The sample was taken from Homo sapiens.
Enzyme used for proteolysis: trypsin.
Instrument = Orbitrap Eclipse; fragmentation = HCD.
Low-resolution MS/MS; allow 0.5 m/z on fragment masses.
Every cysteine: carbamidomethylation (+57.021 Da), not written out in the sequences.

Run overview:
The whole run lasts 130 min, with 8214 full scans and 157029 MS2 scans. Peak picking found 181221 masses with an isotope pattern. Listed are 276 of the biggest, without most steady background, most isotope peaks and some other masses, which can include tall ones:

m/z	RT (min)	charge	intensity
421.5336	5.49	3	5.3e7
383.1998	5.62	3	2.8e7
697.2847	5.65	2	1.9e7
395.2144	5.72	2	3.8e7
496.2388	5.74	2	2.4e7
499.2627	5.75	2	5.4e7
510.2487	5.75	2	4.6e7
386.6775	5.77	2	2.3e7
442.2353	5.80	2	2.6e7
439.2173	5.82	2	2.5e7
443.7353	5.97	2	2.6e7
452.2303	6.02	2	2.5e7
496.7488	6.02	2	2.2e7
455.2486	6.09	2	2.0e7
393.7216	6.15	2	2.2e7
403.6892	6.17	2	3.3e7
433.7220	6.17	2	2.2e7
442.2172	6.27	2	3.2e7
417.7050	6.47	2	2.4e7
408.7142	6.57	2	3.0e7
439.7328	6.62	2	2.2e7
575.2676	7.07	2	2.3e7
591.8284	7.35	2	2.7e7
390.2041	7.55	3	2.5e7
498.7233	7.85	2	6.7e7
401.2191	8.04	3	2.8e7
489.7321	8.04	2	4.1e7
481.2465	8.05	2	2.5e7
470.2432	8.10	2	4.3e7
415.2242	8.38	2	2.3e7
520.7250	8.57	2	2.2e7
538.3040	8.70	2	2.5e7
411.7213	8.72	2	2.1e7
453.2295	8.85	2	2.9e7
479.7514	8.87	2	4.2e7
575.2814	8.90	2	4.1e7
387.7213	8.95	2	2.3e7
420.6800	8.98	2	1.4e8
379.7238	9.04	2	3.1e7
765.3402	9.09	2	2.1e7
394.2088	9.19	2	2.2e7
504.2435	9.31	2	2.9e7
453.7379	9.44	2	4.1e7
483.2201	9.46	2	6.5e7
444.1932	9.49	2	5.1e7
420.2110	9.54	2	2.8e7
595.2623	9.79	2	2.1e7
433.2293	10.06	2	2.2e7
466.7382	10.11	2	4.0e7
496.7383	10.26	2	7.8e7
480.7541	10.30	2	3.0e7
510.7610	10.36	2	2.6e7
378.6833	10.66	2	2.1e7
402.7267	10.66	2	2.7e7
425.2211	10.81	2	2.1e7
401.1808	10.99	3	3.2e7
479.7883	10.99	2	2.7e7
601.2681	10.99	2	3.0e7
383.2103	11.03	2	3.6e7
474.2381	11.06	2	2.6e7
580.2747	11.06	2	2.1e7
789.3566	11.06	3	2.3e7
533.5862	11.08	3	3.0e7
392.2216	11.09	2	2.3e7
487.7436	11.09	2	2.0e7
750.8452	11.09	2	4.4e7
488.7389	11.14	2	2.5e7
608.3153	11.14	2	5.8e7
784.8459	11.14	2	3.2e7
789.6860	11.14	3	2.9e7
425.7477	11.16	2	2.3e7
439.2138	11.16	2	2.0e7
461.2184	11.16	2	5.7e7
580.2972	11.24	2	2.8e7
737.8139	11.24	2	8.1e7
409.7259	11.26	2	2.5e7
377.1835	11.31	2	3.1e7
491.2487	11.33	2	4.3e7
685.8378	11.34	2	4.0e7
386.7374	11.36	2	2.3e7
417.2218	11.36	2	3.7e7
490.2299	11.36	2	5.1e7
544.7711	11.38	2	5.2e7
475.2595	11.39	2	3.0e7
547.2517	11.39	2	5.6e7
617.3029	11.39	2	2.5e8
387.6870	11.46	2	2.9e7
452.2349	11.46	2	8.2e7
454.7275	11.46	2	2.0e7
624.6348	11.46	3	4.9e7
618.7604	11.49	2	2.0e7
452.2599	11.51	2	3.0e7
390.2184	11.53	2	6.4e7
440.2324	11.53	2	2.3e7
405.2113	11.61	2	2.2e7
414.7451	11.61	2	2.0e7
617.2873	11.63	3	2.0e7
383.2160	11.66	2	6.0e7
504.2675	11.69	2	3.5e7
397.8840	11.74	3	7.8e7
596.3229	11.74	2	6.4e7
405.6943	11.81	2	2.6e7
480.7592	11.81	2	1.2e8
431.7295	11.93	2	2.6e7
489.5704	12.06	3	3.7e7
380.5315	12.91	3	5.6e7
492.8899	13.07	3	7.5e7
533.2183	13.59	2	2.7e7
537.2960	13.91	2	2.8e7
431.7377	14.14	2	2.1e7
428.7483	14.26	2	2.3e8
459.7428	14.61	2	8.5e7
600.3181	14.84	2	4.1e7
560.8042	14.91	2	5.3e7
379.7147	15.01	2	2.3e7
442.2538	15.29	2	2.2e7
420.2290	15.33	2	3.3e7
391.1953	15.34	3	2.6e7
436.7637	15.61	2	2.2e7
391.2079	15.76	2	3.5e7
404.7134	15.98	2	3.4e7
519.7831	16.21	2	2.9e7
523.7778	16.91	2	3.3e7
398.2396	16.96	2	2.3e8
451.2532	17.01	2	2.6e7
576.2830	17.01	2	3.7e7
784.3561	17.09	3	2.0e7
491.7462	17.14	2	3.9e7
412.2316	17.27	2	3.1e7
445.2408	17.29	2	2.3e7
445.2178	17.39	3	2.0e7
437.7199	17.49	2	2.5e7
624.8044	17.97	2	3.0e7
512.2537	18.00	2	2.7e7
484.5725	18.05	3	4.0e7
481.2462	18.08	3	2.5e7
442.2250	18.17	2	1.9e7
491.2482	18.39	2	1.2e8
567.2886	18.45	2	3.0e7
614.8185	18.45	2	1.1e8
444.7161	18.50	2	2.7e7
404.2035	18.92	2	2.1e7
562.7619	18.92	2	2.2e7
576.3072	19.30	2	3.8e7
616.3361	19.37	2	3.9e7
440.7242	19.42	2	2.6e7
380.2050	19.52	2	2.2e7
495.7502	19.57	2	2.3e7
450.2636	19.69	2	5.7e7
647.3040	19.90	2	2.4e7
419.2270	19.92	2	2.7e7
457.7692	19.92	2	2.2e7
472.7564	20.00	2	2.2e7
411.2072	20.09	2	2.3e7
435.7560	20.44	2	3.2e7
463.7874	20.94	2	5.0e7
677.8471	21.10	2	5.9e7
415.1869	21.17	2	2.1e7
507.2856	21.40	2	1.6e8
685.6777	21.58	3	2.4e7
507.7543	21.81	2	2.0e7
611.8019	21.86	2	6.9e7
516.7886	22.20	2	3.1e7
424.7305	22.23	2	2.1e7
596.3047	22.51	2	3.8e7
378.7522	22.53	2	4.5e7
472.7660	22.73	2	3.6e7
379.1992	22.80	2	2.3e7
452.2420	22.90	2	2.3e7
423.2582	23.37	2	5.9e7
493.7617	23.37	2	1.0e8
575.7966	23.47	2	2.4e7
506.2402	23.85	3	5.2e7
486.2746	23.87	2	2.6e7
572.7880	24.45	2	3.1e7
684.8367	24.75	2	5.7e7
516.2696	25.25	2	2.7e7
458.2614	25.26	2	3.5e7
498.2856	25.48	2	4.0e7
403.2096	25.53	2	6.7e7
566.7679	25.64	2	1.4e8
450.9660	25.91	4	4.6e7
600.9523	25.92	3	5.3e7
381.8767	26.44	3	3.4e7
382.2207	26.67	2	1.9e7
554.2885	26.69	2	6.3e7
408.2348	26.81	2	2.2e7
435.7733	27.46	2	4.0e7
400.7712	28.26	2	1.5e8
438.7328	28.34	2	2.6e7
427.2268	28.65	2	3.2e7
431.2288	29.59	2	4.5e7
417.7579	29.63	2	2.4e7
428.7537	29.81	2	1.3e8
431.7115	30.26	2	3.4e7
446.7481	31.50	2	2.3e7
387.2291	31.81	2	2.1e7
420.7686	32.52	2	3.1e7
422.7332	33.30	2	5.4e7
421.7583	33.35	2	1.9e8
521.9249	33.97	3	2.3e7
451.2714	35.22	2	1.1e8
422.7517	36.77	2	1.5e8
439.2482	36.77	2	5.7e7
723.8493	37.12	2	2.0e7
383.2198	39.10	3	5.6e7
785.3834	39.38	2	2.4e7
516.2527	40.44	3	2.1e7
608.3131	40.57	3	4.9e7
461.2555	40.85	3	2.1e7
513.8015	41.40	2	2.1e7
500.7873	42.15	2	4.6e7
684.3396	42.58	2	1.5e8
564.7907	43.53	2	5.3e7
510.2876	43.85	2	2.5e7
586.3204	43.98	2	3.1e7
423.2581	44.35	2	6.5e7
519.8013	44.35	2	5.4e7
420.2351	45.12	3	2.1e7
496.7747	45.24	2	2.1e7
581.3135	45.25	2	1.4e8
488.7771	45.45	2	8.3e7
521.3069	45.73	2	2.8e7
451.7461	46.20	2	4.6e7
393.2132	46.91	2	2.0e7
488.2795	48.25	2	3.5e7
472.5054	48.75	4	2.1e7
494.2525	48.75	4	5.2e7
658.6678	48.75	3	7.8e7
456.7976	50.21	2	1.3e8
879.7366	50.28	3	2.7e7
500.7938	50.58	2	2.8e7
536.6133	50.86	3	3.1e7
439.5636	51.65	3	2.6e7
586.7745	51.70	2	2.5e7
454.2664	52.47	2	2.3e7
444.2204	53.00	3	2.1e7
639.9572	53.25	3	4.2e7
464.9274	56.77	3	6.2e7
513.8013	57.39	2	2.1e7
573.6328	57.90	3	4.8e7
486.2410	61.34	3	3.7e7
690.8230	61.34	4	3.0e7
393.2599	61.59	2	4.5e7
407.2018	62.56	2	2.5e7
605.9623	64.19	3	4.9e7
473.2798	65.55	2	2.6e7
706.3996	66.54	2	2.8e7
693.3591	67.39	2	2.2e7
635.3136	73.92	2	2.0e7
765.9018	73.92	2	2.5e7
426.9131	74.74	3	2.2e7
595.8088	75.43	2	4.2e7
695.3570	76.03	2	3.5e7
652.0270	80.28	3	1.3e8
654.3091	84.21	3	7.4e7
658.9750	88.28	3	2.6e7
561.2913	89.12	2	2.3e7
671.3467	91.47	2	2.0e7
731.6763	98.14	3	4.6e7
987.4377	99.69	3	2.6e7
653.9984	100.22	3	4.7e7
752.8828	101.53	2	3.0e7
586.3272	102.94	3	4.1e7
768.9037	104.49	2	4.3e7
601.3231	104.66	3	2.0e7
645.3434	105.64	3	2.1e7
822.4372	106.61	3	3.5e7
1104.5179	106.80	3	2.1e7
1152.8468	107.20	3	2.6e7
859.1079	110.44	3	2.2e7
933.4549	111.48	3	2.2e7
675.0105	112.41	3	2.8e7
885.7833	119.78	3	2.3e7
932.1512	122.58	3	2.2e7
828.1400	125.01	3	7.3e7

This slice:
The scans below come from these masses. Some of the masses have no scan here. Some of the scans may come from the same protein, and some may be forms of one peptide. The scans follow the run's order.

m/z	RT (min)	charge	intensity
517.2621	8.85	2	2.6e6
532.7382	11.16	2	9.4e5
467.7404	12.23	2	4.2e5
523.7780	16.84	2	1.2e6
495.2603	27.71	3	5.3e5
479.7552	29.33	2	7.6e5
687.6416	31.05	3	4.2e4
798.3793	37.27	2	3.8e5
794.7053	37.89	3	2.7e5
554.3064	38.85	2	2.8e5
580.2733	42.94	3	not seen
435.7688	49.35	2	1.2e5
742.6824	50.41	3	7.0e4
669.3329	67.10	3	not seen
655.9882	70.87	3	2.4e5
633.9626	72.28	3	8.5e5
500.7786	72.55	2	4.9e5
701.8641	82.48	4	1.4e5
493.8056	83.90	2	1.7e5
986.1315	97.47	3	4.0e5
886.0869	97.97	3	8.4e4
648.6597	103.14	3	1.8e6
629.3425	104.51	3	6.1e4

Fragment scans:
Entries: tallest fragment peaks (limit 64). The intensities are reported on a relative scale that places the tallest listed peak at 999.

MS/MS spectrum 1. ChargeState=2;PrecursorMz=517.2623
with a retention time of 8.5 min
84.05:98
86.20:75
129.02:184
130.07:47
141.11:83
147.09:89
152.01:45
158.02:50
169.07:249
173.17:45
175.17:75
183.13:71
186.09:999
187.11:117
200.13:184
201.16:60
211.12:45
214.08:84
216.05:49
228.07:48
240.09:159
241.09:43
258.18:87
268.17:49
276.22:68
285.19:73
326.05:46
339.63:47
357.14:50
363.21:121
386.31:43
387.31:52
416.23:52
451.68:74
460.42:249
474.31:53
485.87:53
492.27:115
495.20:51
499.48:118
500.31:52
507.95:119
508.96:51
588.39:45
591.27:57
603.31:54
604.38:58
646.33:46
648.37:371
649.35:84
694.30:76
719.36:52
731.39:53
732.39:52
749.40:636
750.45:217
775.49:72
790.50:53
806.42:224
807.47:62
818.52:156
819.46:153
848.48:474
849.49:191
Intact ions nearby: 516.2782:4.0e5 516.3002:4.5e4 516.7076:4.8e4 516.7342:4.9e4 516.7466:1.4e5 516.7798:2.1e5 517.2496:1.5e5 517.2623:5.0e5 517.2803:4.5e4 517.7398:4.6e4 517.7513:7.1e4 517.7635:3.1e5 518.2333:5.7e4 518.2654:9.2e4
Ions assigned: y1+ (147.09), y3+ (363.21), y4+ (492.27), y5+ (591.27), y6+ (648.37), y7+ (749.40), y8+ (848.48), b2+ (186.09), b3+ (285.19), b4+ (386.31), y4-H2O+ (474.31), y7-H2O+ (731.39), b2-NH3+ (169.07), b3-NH3+ (268.17), a2+ (158.02), y6+ M+1 (649.35), y7+ M+1 (750.45), y8+ M+1 (849.49)
Possible identities: {"GQVTGVETDK": "99%"}
Protein: Pyruvate dehydrogenase phosphatase regulatory subunit, mitochondrial (PDPR, Q8NCN5)

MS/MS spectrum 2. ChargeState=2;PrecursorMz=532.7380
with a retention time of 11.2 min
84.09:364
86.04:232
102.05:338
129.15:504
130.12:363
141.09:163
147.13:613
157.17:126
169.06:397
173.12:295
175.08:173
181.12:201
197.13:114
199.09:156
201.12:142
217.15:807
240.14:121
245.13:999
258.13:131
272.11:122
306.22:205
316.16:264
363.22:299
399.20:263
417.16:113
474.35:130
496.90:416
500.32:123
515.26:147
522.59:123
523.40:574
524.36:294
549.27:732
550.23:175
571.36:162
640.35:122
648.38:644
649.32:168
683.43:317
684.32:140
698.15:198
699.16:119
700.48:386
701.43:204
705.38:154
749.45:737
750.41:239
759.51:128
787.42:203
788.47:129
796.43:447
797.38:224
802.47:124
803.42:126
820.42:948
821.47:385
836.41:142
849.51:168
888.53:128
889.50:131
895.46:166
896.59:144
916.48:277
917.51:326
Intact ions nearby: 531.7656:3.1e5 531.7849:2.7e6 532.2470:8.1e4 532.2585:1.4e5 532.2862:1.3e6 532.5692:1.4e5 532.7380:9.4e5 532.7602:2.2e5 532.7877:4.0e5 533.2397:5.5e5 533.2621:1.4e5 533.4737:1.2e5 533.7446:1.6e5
Ions assigned: y1+ (175.08), y2+ (306.22), y4+ (549.27), y5+ (648.38), y6+ (749.45), y7+ (820.42), b2+ (245.13), b3+ (316.16), b4+ (417.16), y1-H2O+ (157.17), y7-H2O+ (802.47), y7-NH3+ (803.42), b4-H2O+ (399.20), a2+ (217.15), y4+ M+1 (550.23), y5+ M+1 (649.32), y6+ M+1 (750.41), y7+ M+1 (821.47)
Possible identities: {"DEATVNEMR": "99%"}
Protein: Solute carrier family 12 member 3 (SLC12A3, P55017)

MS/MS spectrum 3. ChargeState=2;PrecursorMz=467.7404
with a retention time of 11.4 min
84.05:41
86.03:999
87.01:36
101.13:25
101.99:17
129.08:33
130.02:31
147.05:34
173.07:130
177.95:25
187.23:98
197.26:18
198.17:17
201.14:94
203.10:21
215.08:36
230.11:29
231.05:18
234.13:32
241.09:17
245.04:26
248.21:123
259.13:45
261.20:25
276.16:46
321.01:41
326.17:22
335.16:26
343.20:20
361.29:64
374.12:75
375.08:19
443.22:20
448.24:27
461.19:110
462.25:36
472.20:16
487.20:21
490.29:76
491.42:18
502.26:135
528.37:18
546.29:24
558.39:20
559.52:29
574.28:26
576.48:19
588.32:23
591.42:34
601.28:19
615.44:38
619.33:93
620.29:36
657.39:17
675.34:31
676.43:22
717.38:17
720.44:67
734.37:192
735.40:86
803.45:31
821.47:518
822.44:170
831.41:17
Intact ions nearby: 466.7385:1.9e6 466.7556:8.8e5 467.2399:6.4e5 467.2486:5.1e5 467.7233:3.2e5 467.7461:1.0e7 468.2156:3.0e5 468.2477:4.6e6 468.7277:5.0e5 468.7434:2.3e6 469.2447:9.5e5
Ions assigned: y1+ (147.05), y2+ (248.21), y3+ (361.29), y4+ (490.29), y5+ (619.33), y6+ (734.37), y7+ (821.47), b2+ (201.14), b5+ (574.28), y1-H2O+ (129.08), y2-H2O+ (230.11), y7-H2O+ (803.45), a2+ (173.07), a5+ (546.29), y4+ M+1 (491.42), y5+ M+1 (620.29), y6+ M+1 (735.40), y7+ M+1 (822.44)
Possible identities: {"ISDEEITK": "99%"}
Protein: Solute carrier family 12 member 3 (SLC12A3, P55017)

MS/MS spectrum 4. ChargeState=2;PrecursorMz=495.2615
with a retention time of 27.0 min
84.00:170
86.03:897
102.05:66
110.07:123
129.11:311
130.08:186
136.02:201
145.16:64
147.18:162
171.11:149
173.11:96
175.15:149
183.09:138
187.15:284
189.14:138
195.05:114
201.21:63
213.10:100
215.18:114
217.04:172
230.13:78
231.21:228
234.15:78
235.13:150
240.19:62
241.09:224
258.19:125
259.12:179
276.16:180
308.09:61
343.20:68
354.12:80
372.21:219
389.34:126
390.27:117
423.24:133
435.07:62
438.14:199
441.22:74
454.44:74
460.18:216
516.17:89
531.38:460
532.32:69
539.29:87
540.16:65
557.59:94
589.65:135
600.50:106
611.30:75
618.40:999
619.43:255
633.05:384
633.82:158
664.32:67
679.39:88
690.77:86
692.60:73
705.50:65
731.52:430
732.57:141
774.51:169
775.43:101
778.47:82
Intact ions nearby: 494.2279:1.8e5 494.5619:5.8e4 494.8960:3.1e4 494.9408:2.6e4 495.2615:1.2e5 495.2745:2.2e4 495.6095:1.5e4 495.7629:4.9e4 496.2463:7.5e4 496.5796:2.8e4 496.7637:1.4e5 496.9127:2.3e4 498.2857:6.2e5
Ions assigned: y1+ (147.18), y2+ (276.16), y3+ (389.34), y4+ (460.18), y5+ (531.38), y6+ (618.40), y7+ (731.52), b2+ (259.12), b3+ (372.21), y1-H2O+ (129.11), y2-H2O+ (258.19), b2-H2O+ (241.09), b3-H2O+ (354.12), b4-H2O+ (441.22), a1+ (102.05), immonium L/I (86.03), y5+ M+1 (532.32), y6+ M+1 (619.43), y7+ M+1 (732.57)
Possible identities: {"EELSAALEK": "99%"}
Protein: TATA element modulatory factor (TMF1, P82094)

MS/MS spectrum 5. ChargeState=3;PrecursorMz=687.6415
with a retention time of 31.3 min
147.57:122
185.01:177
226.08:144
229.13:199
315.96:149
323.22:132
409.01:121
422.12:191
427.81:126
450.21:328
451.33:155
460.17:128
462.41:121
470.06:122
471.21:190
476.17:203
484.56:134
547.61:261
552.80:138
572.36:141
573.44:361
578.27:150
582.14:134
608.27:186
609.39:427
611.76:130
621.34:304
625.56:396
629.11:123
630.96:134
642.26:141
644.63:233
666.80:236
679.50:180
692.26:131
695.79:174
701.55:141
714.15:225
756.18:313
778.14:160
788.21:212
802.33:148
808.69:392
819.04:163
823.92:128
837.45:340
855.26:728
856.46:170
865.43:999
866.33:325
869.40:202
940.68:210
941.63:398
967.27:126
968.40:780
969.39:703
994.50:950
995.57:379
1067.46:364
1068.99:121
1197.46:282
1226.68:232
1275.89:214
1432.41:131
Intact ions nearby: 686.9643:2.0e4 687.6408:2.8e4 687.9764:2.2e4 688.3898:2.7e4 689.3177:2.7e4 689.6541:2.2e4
Ions assigned: y4+ (450.21), y6+ (608.27), y9+ (865.43), y10+ (994.50), y11++ (547.61), b2+ (185.01), b5+ (582.14), b8+ (855.26), b9+ (968.40), b10+ (1067.46), b13++ (692.26), b15++ (756.18), b4++ or y4++ (226.08), y9+ M+1 (866.33), y10+ M+1 (995.57)
Possible identities: {"PSHEMTDGLVEGEAGTSSEK": "99%"}
Protein: Solute carrier family 12 member 3 (SLC12A3, P55017)

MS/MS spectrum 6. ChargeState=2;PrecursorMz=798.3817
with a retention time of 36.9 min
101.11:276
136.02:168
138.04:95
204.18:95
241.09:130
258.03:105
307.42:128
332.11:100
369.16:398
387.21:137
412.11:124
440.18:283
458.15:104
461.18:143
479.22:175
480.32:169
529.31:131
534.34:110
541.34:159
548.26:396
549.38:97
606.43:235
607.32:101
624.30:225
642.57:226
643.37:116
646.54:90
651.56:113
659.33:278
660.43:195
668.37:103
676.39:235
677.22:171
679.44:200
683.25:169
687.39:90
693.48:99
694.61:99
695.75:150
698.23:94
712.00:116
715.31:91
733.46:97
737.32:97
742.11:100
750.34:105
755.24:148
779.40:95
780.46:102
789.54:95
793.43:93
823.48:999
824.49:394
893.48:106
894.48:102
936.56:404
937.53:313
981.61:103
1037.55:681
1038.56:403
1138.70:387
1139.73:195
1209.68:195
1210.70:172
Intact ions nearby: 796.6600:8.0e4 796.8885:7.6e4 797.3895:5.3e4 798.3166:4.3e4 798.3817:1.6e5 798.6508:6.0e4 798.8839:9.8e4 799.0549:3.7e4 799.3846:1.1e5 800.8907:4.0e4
Ions assigned: y2+ (204.18), y3+ (332.11), y4+ (461.18), y5+ (548.26), y6+ (676.39), y7+ (823.48), y8+ (936.56), y9+ (1037.55), y10+ (1138.70), y11+ (1209.68), b3+ (387.21), b4+ (458.15), y6-NH3+ (659.33), b2-H2O+ (241.09), b3-H2O+ (369.16), b4-H2O+ (440.18), b5-H2O+ (541.34), prec-H2O++ (789.54), y5+ M+1 (549.38), y7+ M+1 (824.49), y9+ M+1 (1038.56), y10+ M+1 (1139.73), y11+ M+1 (1210.70)
Possible identities: {"EEQATTIFQSEQGK": "99%"}
Protein: Solute carrier family 12 member 3 (SLC12A3, P55017)

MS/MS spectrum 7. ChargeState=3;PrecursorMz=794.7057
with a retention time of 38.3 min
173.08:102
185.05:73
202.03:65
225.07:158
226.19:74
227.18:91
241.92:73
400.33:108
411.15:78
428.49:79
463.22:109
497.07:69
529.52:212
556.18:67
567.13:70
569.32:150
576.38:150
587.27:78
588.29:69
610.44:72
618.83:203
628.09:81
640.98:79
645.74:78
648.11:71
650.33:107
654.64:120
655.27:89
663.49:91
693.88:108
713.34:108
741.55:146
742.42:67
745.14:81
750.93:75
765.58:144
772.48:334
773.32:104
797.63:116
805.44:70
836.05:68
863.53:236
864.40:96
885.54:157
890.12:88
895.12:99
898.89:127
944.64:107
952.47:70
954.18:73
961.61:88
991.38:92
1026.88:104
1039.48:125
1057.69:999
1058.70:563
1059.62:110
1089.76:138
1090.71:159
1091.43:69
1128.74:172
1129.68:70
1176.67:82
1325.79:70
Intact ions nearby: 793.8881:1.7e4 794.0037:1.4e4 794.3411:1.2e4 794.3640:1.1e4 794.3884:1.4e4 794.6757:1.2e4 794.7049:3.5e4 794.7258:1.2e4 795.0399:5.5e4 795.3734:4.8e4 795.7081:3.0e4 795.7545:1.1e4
Ions assigned: y5+ (463.22), y6+ (576.38), y8+ (772.48), y11+ (1057.69), y11++ (529.52), y12+ (1128.74), y20++ (898.89), b2+ (225.07), b6+ (587.27), b8+ (741.55), b11+ (952.47), b12+ (1039.48), b14++ (628.09), y22-H2O++ (961.61), b6-H2O+ (569.32), b14-H2O++ (618.83), b20-H2O++ (895.12), a8+ (713.34), b15++ or y14-H2O++ (663.49), b8+ M+1 (742.42), y8+ M+1 (773.32), y11+ M+1 (1058.70), y12+ M+1 (1129.68)
Possible identities: {"SHMSGSPGPGGSNTAPSTPVIGGSDK": "90%"}
Protein: Extended synaptotagmin-2 (ESYT2, A0FGR8)

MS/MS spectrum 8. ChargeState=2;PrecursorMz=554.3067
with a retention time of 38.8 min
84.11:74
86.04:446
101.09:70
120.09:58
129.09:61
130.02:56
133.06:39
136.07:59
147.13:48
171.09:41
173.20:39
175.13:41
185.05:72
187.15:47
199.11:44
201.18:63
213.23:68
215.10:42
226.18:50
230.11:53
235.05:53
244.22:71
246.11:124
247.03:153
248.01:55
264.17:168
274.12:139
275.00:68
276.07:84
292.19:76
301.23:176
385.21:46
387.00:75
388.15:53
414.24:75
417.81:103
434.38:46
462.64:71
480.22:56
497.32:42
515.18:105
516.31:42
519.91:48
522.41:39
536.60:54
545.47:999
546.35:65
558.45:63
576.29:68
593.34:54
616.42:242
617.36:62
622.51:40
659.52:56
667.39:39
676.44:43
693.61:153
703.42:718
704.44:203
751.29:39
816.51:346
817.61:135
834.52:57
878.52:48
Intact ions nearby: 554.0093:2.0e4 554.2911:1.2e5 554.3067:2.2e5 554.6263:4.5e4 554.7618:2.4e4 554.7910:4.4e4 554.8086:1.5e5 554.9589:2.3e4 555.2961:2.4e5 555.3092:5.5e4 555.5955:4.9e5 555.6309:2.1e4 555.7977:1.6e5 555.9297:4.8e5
Ions assigned: y1+ (147.13), y2+ (244.22), y3+ (301.23), y4+ (414.24), y5+ (515.18), y6+ (616.42), y7+ (703.42), y8+ (816.51), b2+ (292.19), b5+ (593.34), y1-H2O+ (129.09), y2-H2O+ (226.18), y5-H2O+ (497.32), b2-H2O+ (274.12), b5-NH3+ (576.29), b6-H2O+ (676.44), a1+ (101.09), a2+ (264.17), prec-H2O++ (545.47), immonium L/I (86.04), immonium Y (136.07), y5+ M+1 (516.31), y6+ M+1 (617.36), y7+ M+1 (704.44), y8+ M+1 (817.61)
Possible identities: {"QYLSTTLGPK": "99%"}
Protein: Transcription factor E3 (TFE3, P19532)

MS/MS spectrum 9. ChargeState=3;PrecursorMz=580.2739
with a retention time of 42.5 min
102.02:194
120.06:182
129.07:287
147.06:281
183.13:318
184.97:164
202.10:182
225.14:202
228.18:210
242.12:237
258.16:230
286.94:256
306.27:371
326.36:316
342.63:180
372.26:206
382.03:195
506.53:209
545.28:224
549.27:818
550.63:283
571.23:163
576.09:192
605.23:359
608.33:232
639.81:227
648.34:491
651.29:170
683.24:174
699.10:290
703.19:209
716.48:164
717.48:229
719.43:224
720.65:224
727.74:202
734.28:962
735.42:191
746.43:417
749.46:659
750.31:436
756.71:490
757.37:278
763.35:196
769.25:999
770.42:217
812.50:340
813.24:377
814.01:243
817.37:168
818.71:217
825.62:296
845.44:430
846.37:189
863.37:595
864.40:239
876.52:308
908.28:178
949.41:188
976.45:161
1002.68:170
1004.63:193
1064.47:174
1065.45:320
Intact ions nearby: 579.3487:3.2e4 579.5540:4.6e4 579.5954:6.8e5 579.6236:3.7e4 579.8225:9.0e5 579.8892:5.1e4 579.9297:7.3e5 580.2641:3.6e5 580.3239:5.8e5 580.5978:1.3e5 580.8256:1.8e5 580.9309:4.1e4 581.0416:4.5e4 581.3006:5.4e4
Compared with scan 2, the neutral mass is about 674.34 Da heavier. The peaks in common include scan 2's y2+, y4+, y5+ and y6+.
Ions assigned: y2+ (306.27), y4+ (549.27), y5+ (648.34), y6+ (749.46), y8+ (949.41), y9+ (1064.47), y12++ (699.10), y13++ (756.71), y14++ (813.24), b2+ (228.18), b13++ (717.48), a4+ (372.26), immonium F (120.06)
Possible identities: {"LNDGFKDEATVNEMR": "99%"}
Protein: Solute carrier family 12 member 3 (SLC12A3, P55017)

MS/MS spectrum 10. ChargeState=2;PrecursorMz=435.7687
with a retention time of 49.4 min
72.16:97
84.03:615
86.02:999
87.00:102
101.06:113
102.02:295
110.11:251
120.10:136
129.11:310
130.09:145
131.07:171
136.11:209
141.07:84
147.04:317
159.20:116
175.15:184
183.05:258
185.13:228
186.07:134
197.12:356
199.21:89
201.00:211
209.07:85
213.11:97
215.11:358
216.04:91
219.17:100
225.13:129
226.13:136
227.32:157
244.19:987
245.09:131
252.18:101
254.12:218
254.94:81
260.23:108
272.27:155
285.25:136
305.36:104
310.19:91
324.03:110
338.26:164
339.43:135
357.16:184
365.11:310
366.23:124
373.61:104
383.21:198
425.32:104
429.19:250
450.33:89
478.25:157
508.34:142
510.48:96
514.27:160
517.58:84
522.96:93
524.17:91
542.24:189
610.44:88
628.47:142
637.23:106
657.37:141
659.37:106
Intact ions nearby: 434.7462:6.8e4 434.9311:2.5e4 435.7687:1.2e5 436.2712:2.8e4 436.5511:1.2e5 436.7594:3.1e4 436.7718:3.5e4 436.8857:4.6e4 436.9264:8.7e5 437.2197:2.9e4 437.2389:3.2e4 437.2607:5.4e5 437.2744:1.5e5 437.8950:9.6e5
Ions assigned: y1+ (147.04), y2+ (244.19), y3+ (357.16), y6+ (628.47), b5+ (514.27), y1-H2O+ (129.11), b2-H2O+ (225.13), b4-H2O+ (383.21), a1+ (102.02), a2+ (215.11), a3+ (272.27), immonium L/I (86.02)
Possible identities: {"ELGTLIPK": "70%"}
Protein: Transcription factor E3 (TFE3, P19532) (or a close relative), if the peptide is right

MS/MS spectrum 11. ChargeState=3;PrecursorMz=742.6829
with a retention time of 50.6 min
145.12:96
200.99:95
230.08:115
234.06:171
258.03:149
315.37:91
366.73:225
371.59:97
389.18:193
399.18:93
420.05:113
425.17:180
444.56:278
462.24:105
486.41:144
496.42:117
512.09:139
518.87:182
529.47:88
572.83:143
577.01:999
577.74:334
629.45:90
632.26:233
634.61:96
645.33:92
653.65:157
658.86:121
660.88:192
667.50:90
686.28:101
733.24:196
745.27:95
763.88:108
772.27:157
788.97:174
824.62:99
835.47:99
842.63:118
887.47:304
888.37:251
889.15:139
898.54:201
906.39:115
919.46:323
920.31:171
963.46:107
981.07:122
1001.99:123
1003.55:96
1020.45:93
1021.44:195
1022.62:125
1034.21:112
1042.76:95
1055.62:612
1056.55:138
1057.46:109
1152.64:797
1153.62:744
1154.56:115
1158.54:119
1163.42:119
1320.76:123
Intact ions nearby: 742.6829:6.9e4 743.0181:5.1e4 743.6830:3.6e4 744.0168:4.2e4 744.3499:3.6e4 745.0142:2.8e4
Ions assigned: y2+ (234.06), y5+ (632.26), y8+ (887.47), y10+ (1055.62), y11+ (1152.64), y11++ (577.01), y13+ (1320.76), y13++ (660.88), b2+ (200.99), b10+ (906.39), b11+ (1003.55), b18-H2O++ (788.97), y10+ M+1 (1056.55)
Possible identities: {"EAASSSSGTQPAPPAPASPWDSK": "90%"}
Protein: Splicing factor, arginine/serine-rich 19 (SCAF1, Q9H7N4)

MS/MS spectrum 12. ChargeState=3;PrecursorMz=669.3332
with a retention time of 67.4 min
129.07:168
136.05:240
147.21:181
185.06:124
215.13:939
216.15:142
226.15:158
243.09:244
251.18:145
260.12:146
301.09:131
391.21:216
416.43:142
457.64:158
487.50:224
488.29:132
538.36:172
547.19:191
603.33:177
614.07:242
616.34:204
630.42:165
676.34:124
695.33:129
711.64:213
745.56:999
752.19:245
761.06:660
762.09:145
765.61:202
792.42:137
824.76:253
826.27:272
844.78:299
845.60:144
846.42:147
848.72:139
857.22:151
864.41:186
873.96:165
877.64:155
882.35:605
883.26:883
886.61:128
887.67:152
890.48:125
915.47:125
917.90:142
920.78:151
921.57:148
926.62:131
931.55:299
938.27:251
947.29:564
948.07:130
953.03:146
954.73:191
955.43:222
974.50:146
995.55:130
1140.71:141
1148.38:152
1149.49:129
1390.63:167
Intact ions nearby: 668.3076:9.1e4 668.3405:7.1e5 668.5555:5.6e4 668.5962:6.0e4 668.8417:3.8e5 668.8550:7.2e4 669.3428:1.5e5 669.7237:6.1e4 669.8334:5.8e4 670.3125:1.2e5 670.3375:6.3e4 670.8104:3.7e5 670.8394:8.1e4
Ions assigned: y1+ (147.21), y2+ (260.12), y5+ (616.34), y6+ (745.56), y7+ (844.78), y14++ (882.35), y15++ (947.29), b2+ (243.09), b11+ (1390.63), a2+ (215.13), immonium Y (136.05), y7+ M+1 (845.60)
Possible identities: {"LEDENNRYQVELENLK": "99%"}
Protein: TATA element modulatory factor (TMF1, P82094)

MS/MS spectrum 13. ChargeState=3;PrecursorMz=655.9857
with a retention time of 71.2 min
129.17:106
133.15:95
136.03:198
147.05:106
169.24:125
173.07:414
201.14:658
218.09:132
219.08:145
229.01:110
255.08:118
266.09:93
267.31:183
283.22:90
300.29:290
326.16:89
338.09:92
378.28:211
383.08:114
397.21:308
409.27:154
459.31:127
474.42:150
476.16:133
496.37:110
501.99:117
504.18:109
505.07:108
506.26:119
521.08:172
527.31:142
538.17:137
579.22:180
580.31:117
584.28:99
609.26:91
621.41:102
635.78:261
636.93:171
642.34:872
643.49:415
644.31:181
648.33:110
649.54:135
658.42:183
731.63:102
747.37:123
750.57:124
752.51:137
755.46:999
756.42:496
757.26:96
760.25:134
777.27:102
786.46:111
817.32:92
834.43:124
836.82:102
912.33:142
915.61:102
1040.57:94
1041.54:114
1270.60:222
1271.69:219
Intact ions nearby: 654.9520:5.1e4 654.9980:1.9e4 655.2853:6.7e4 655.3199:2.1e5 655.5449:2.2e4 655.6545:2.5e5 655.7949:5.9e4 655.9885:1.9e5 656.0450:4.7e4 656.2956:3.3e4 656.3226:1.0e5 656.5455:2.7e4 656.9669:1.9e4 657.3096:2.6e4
Ions assigned: y1+ (147.05), y2+ (218.09), y6+ (658.42), y7+ (755.46), y7++ (378.28), y8+ (915.61), y9++ (501.99), y12+ (1270.60), y12++ (635.78), b2+ (201.14), b3+ (300.29), b4+ (397.21), y1-H2O+ (129.17), a2+ (173.07), y7+ M+1 (756.42), y12+ M+1 (1271.69)
Possible identities: {"SIVPAPMPGNSCPPEVDAK": "99%"}
Protein: Cyclic AMP-dependent transcription factor ATF-6 beta (ATF6B, Q99941)

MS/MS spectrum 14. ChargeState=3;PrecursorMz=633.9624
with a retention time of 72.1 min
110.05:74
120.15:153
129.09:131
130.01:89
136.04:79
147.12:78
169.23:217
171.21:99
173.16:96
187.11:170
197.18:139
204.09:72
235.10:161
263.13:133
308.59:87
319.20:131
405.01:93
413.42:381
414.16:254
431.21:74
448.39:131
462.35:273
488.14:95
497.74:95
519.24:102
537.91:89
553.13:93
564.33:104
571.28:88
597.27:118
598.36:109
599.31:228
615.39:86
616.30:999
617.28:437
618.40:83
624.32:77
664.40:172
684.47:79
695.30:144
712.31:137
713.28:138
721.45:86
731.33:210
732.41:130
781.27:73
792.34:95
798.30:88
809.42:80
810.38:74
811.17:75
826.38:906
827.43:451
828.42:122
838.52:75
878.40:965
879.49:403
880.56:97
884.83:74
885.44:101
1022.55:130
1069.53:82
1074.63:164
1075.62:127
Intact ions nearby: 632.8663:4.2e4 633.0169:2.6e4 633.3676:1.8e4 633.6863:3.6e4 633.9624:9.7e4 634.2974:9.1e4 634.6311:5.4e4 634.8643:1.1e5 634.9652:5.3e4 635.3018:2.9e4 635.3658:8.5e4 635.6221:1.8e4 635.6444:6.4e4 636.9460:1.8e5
Ions assigned: y1+ (147.12), y2+ (204.09), y3+ (319.20), y5+ (519.24), y6+ (616.30), y7+ (731.33), y8+ (878.40), y10+ (1074.63), y10++ (537.91), y16++ (884.83), b2+ (263.13), b5+ (599.31), b6+ (712.31), b7+ (826.38), b9+ (1022.55), y1-H2O+ (129.09), y2-NH3+ (187.11), b6-NH3+ (695.30), b7-NH3+ (809.42), a2+ (235.10), a5+ (571.28), b8++ or b4+ (462.35), immonium H (110.05), immonium F (120.15), y6+ M+1 (617.28), y7+ M+1 (732.41), b7+ M+1 (827.43), y8+ M+1 (879.49), y10+ M+1 (1075.62)
Possible identities: {"MMQAHINPVFDPAEDGK": "99%"}
Protein: Solute carrier family 12 member 3 (SLC12A3, P55017)

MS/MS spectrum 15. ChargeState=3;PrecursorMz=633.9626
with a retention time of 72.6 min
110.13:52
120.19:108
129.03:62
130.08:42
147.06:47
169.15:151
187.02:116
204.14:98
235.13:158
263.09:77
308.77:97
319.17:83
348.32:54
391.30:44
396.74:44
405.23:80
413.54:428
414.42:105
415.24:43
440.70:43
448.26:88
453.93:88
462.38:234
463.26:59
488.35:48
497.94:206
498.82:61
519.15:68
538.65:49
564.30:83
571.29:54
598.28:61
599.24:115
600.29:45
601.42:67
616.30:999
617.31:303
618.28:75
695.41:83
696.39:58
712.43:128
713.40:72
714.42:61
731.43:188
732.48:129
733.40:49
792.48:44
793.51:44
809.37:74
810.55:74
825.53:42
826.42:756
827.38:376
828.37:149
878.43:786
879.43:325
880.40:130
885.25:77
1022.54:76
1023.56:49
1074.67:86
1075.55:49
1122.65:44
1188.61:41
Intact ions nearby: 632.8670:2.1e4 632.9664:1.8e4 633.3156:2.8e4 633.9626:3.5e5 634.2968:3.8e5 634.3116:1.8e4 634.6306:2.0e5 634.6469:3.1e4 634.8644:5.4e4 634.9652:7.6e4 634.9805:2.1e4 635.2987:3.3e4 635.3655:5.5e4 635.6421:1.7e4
Same precursor as scan 14. Shared peaks include that scan's y2+, y3+, y5+, y6+, y7+, y8+, y10+ and y16++.
Ions assigned: y1+ (147.06), y2+ (204.14), y3+ (319.17), y4+ (448.26), y5+ (519.15), y6+ (616.30), y6++ (308.77), y7+ (731.43), y8+ (878.43), y10+ (1074.67), y11+ (1188.61), y16++ (885.25), b2+ (263.09), b3+ (391.30), b5+ (599.24), b6+ (712.43), b7+ (826.42), b7++ (413.54), b8++ (462.38), b9+ (1022.54), y6-H2O+ (598.28), y15-H2O++ (810.55), b6-NH3+ (695.41), b7-NH3+ (809.37), a2+ (235.13), a5+ (571.29), immonium H (110.13), immonium F (120.19), b5+ M+1 (600.29), y6+ M+1 (617.31), b7+ M+1 (827.38), y8+ M+1 (879.43), b9+ M+1 (1023.56), y10+ M+1 (1075.55)
Possible identities: {"MMQAHINPVFDPAEDGK": "99%"}
Protein: Solute carrier family 12 member 3 (SLC12A3, P55017)

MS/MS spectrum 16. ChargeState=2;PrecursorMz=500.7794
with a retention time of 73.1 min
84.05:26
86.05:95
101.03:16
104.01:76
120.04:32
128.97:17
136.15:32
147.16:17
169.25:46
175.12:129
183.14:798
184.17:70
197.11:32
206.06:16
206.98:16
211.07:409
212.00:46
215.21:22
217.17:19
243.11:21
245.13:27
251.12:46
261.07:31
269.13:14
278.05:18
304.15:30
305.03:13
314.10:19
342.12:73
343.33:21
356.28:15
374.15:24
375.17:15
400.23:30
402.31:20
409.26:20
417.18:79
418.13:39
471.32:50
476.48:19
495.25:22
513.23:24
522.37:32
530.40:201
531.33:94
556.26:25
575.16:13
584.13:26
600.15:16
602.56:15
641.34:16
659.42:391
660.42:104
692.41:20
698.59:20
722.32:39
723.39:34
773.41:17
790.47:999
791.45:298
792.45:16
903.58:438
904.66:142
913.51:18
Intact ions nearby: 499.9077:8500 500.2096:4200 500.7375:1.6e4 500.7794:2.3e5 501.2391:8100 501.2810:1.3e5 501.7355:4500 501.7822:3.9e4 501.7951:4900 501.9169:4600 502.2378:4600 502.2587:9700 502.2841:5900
Ions assigned: y1+ (175.12), y2+ (304.15), y3+ (417.18), y4+ (530.40), y5+ (659.42), y6+ (790.47), y7+ (903.58), b2+ (211.07), b3+ (342.12), b4+ (471.32), y3-NH3+ (400.23), a2+ (183.14), immonium L/I (86.05), immonium M (104.01), y4+ M+1 (531.33), y5+ M+1 (660.42), y6+ M+1 (791.45), y7+ M+1 (904.66)
Possible identities: {"PLMELIER": "99%"}
Protein: Endothelin-converting enzyme 1 (ECE1, P42892)

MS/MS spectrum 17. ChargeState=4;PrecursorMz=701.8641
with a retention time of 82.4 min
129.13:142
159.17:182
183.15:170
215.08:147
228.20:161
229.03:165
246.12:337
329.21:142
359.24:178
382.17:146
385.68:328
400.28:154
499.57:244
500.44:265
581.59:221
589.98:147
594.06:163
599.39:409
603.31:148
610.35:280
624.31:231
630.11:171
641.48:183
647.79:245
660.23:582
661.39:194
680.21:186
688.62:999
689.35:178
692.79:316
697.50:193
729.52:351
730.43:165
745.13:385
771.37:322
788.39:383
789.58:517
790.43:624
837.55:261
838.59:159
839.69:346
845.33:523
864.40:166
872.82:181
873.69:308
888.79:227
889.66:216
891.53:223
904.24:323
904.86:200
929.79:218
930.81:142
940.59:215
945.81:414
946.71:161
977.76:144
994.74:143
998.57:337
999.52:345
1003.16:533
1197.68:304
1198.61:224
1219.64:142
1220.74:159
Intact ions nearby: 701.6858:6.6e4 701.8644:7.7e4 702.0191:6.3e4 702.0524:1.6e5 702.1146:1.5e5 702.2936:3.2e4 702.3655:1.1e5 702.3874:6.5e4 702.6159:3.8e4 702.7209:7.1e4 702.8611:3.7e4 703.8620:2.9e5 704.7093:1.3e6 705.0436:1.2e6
Ions assigned: y6+ (603.31), y7+ (660.23), y8+ (788.39), y10+ (998.57), b8+ (940.59), b10+ (1197.68), b10++ (599.39), b11++ (647.79), b15++ (839.69), b16++ (904.24), a1+ or y1-H2O+ (129.13), y7+ M+1 (661.39), b10+ M+1 (1198.61)
Possible identities: {"RHLLGFSEQEPVQGVEPLQGSSQGPK": "90%"}
Protein: Cyclic AMP-dependent transcription factor ATF-6 beta (ATF6B, Q99941)

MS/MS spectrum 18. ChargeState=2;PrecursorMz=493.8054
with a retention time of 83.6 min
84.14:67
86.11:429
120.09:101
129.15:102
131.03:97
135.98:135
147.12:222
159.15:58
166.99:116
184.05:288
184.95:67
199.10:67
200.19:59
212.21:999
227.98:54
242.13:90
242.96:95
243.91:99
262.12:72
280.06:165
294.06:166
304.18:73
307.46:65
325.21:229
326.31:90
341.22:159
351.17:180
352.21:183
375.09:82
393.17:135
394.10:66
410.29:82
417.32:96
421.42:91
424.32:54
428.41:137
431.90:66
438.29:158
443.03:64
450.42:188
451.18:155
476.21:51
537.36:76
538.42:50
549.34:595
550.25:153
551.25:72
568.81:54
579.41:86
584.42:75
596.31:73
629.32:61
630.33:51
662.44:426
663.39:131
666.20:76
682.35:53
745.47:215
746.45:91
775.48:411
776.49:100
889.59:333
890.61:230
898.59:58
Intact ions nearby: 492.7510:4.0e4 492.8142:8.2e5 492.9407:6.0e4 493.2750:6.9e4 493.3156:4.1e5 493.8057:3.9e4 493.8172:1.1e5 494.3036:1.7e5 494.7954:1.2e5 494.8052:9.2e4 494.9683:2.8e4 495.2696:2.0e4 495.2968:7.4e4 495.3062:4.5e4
Ions assigned: y1+ (147.12), y2+ (294.06), y3+ (351.17), y4+ (450.42), y5+ (549.34), y6+ (662.44), y7+ (775.48), y8+ (889.59), b2+ (212.21), b3+ (325.21), b4+ (438.29), b5+ (537.36), y1-H2O+ (129.15), a2+ (184.05), a4+ (410.29), immonium L/I (86.11), immonium F (120.09), y5+ M+1 (550.25), y6+ M+1 (663.39), y7+ M+1 (776.49), y8+ M+1 (890.61)
Possible identities: {"PNILVVGFK": "99%"}
Protein: Solute carrier family 12 member 3 (SLC12A3, P55017)

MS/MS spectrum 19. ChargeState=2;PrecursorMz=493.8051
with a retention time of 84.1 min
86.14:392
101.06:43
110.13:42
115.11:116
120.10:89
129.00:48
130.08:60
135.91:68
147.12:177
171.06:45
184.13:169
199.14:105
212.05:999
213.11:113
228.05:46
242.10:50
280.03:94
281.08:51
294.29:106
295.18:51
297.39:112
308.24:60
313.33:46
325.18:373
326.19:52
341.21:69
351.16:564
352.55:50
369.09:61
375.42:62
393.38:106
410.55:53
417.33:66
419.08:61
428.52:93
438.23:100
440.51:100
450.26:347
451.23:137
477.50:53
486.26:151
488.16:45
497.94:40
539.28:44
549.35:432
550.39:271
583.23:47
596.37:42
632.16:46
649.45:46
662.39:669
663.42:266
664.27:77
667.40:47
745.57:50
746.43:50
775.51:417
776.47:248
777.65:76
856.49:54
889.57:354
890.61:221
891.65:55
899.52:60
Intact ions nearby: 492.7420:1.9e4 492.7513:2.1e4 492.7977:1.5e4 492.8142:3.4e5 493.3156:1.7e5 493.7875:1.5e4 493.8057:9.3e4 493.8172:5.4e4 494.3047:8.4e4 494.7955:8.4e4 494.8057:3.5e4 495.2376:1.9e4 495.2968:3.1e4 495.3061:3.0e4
The same precursor as scan 18. Recurring here: that scan's y1+, y2+, y3+, y4+, y5+, y6+, y7+ and y8+.
Ions assigned: y1+ (147.12), y2+ (294.29), y3+ (351.16), y4+ (450.26), y5+ (549.35), y6+ (662.39), y7+ (775.51), y8+ (889.57), b2+ (212.05), b3+ (325.18), b4+ (438.23), y1-H2O+ (129.00), y1-NH3+ (130.08), b3-NH3+ (308.24), a2+ (184.13), immonium L/I (86.14), immonium F (120.10), y4+ M+1 (451.23), y6+ M+1 (663.42), y7+ M+1 (776.47), y8+ M+1 (890.61)
Possible identities: {"PNILVVGFK": "99%"}
Protein: Solute carrier family 12 member 3 (SLC12A3, P55017)

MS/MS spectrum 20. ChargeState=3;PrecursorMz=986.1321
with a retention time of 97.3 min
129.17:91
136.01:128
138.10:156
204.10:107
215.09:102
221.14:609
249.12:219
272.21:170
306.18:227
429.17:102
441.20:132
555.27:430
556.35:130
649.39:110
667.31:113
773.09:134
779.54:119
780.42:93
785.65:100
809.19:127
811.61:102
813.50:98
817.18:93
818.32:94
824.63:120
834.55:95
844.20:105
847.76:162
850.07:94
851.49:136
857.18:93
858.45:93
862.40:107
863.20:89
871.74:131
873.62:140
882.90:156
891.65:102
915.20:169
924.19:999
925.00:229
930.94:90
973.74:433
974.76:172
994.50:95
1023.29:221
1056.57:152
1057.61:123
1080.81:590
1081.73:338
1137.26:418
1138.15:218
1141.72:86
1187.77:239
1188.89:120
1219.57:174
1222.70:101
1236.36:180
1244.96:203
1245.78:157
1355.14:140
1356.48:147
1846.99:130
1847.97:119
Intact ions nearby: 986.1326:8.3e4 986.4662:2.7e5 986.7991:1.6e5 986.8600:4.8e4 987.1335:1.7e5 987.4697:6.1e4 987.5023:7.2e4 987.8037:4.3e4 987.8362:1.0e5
Ions assigned: y2+ (272.21), y5+ (555.27), y10+ (1056.57), y11+ (1219.57), y16++ (924.19), y17++ (973.74), y17+++ (649.39), y18++ (1023.29), y19++ (1080.81), y20++ (1137.26), y21++ (1187.77), y22++ (1244.96), b2+ (249.12), b3+ (306.18), b6-NH3+ (667.31), b9-NH3+ (994.50), a2+ (221.14), y4-NH3+ or a4+ (441.20), immonium Y (136.01), y5+ M+1 (556.35), y10+ M+1 (1057.61)
Possible identities: {"TFGYNTIDVVPTYEHYANSTQPGEPR": "99%"}
Protein: Solute carrier family 12 member 3 (SLC12A3, P55017)

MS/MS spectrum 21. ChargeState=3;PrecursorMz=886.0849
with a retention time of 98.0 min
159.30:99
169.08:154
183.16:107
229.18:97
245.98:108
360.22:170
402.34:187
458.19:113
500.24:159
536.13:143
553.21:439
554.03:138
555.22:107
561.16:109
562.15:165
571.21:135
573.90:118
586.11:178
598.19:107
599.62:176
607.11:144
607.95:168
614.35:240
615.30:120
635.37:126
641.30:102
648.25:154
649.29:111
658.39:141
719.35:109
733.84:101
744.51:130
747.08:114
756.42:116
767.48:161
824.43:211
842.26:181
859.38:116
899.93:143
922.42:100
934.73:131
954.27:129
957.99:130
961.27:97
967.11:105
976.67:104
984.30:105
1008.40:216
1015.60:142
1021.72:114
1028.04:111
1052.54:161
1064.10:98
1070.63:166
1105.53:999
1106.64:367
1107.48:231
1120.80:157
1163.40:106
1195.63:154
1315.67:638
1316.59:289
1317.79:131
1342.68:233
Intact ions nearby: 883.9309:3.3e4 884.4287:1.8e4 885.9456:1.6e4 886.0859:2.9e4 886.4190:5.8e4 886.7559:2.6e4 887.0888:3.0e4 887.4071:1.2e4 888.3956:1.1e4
Ions assigned: y2+ (245.98), y5+ (561.16), y6+ (648.25), y10+ (1008.40), y11+ (1105.53), y11++ (553.21), y13+ (1315.67), y13++ (658.39), b5+ (614.35), b7+ (842.26), b9+ (1070.63), b10++ (571.21), b11++ (607.11), y2-NH3+ (229.18), b7-H2O+ (824.43), b9-H2O+ (1052.54), b14-H2O++ (767.48), y17++ or b16-H2O++ (859.38), b5+ M+1 (615.30), y11+ M+1 (1106.64), y13+ M+1 (1316.59)
Possible identities: {"EAYHLPMPMAAEPLPSSSVSGEEAR": "99%"}
Protein: Histone-lysine N-methyltransferase SETD1A (SETD1A, O15047)

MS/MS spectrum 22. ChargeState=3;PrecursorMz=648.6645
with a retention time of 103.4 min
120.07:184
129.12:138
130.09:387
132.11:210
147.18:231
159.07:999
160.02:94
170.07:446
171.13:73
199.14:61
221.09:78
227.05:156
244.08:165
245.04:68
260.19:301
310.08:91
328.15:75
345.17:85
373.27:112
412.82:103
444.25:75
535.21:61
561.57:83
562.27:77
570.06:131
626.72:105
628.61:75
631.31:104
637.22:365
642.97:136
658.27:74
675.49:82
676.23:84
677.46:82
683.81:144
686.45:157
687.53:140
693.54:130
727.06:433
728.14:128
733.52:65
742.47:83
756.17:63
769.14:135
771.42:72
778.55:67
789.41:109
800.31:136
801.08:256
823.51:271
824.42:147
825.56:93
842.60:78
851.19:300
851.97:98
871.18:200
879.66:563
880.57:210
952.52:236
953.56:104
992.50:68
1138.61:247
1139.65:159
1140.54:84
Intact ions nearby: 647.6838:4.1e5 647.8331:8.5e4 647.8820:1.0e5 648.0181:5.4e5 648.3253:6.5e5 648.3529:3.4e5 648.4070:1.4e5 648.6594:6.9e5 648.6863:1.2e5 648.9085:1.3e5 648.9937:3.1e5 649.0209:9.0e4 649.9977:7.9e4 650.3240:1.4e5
Ions assigned: y1+ (147.18), y2+ (260.19), y3+ (373.27), y4+ (444.25), y6+ (686.45), y7+ (823.51), y8+ (952.52), y9+ (1138.61), y9++ (570.06), y10++ (626.72), y11++ (683.81), y12++ (727.06), y13++ (800.31), y14++ (851.19), y15++ (879.66), b2+ (244.08), b3+ (345.17), b8+ (992.50), y1-H2O+ (129.12), y1-NH3+ (130.09), b3-NH3+ (328.15), b6-NH3+ (676.23), b7-NH3+ (789.41), prec-H2O+++ (642.97), immonium F (120.07), immonium W (159.07), y7+ M+1 (824.42), y8+ M+1 (953.56), y9+ M+1 (1139.65)
Possible identities: {"WGTFSNLWEHNQAIIK": "99%"}
Protein: Endothelin-converting enzyme 1 (ECE1, P42892)

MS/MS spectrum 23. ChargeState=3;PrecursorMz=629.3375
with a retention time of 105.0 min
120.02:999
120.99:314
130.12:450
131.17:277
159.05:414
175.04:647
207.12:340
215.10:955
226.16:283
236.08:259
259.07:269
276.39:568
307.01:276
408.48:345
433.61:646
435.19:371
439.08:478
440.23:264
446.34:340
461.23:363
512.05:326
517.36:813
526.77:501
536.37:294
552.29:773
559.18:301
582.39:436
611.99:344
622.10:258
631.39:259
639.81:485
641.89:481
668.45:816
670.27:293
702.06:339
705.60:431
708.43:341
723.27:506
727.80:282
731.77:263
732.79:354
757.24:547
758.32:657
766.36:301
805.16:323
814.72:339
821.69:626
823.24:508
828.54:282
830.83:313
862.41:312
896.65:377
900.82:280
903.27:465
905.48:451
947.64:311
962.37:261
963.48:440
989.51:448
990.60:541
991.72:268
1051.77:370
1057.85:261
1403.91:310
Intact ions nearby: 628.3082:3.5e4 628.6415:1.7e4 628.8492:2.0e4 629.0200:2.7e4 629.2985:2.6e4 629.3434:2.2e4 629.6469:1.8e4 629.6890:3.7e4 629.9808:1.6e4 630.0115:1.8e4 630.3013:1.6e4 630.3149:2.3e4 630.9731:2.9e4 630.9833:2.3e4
Ions assigned: y1+ (175.04), y4+ (446.34), y5+ (517.36), y5++ (259.07), y7+ (758.32), y8+ (905.48), y11++ (622.10), y12++ (702.06), y13++ (766.36), a2+ (215.10), immonium F (120.02)
Possible identities: {"EILQCHSLFQIALASR": "99%"}
Protein: Rho guanine nucleotide exchange factor 10 (ARHGEF10, O15013)

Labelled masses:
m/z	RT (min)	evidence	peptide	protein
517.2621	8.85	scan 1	GQVTGVETDK	PDPR
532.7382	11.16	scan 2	DEATVNEMR	SLC12A3
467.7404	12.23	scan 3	ISDEEITK	SLC12A3
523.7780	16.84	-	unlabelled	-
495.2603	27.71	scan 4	EELSAALEK	TMF1
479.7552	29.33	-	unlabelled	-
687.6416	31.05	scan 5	PSHEMTDGLVEGEAGTSSEK	SLC12A3
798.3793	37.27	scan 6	EEQATTIFQSEQGK	SLC12A3
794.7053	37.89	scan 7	SHMSGSPGPGGSNTAPSTPVIGGSDK	ESYT2
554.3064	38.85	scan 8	QYLSTTLGPK	TFE3
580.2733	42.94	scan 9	LNDGFKDEATVNEMR	SLC12A3
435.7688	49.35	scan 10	ELGTLIPK (uncertain)	TFE3 (or a close relative), if the peptide is right
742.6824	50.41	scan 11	EAASSSSGTQPAPPAPASPWDSK	SCAF1
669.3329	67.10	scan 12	LEDENNRYQVELENLK	TMF1
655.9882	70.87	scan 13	SIVPAPMPGNSCPPEVDAK	ATF6B
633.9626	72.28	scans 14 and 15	MMQAHINPVFDPAEDGK	SLC12A3
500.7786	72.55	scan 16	PLMELIER	ECE1
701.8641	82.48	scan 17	RHLLGFSEQEPVQGVEPLQGSSQGPK	ATF6B
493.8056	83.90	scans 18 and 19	PNILVVGFK	SLC12A3
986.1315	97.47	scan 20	TFGYNTIDVVPTYEHYANSTQPGEPR	SLC12A3
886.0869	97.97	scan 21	EAYHLPMPMAAEPLPSSSVSGEEAR	SETD1A
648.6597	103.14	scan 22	WGTFSNLWEHNQAIIK	ECE1
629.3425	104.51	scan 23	EILQCHSLFQIALASR	ARHGEF10

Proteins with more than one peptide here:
- Scans 2, 3, 5, 6, 9, 14, 15, 18, 19 and 20: 8 peptides of Solute carrier family 12 member 3 (SLC12A3, P55017). These scans cover residues 55-80, 109-128, 735-743, 785-801, 815-828, 920-934 and 941-948 of its 1021 residues.
- Scans 4 and 12: 2 peptides of TATA element modulatory factor (TMF1, P82094). These scans cover residues 694-702 and 859-874 of its 1093 residues.
- Scans 13 and 17: 2 peptides of Cyclic AMP-dependent transcription factor ATF-6 beta (ATF6B, Q99941). These scans cover residues 306-324 and 437-462 of its 703 residues.
- Scans 16 and 22: 2 peptides of Endothelin-converting enzyme 1 (ECE1, P42892). These scans cover residues 146-161 and 198-205 of its 770 residues.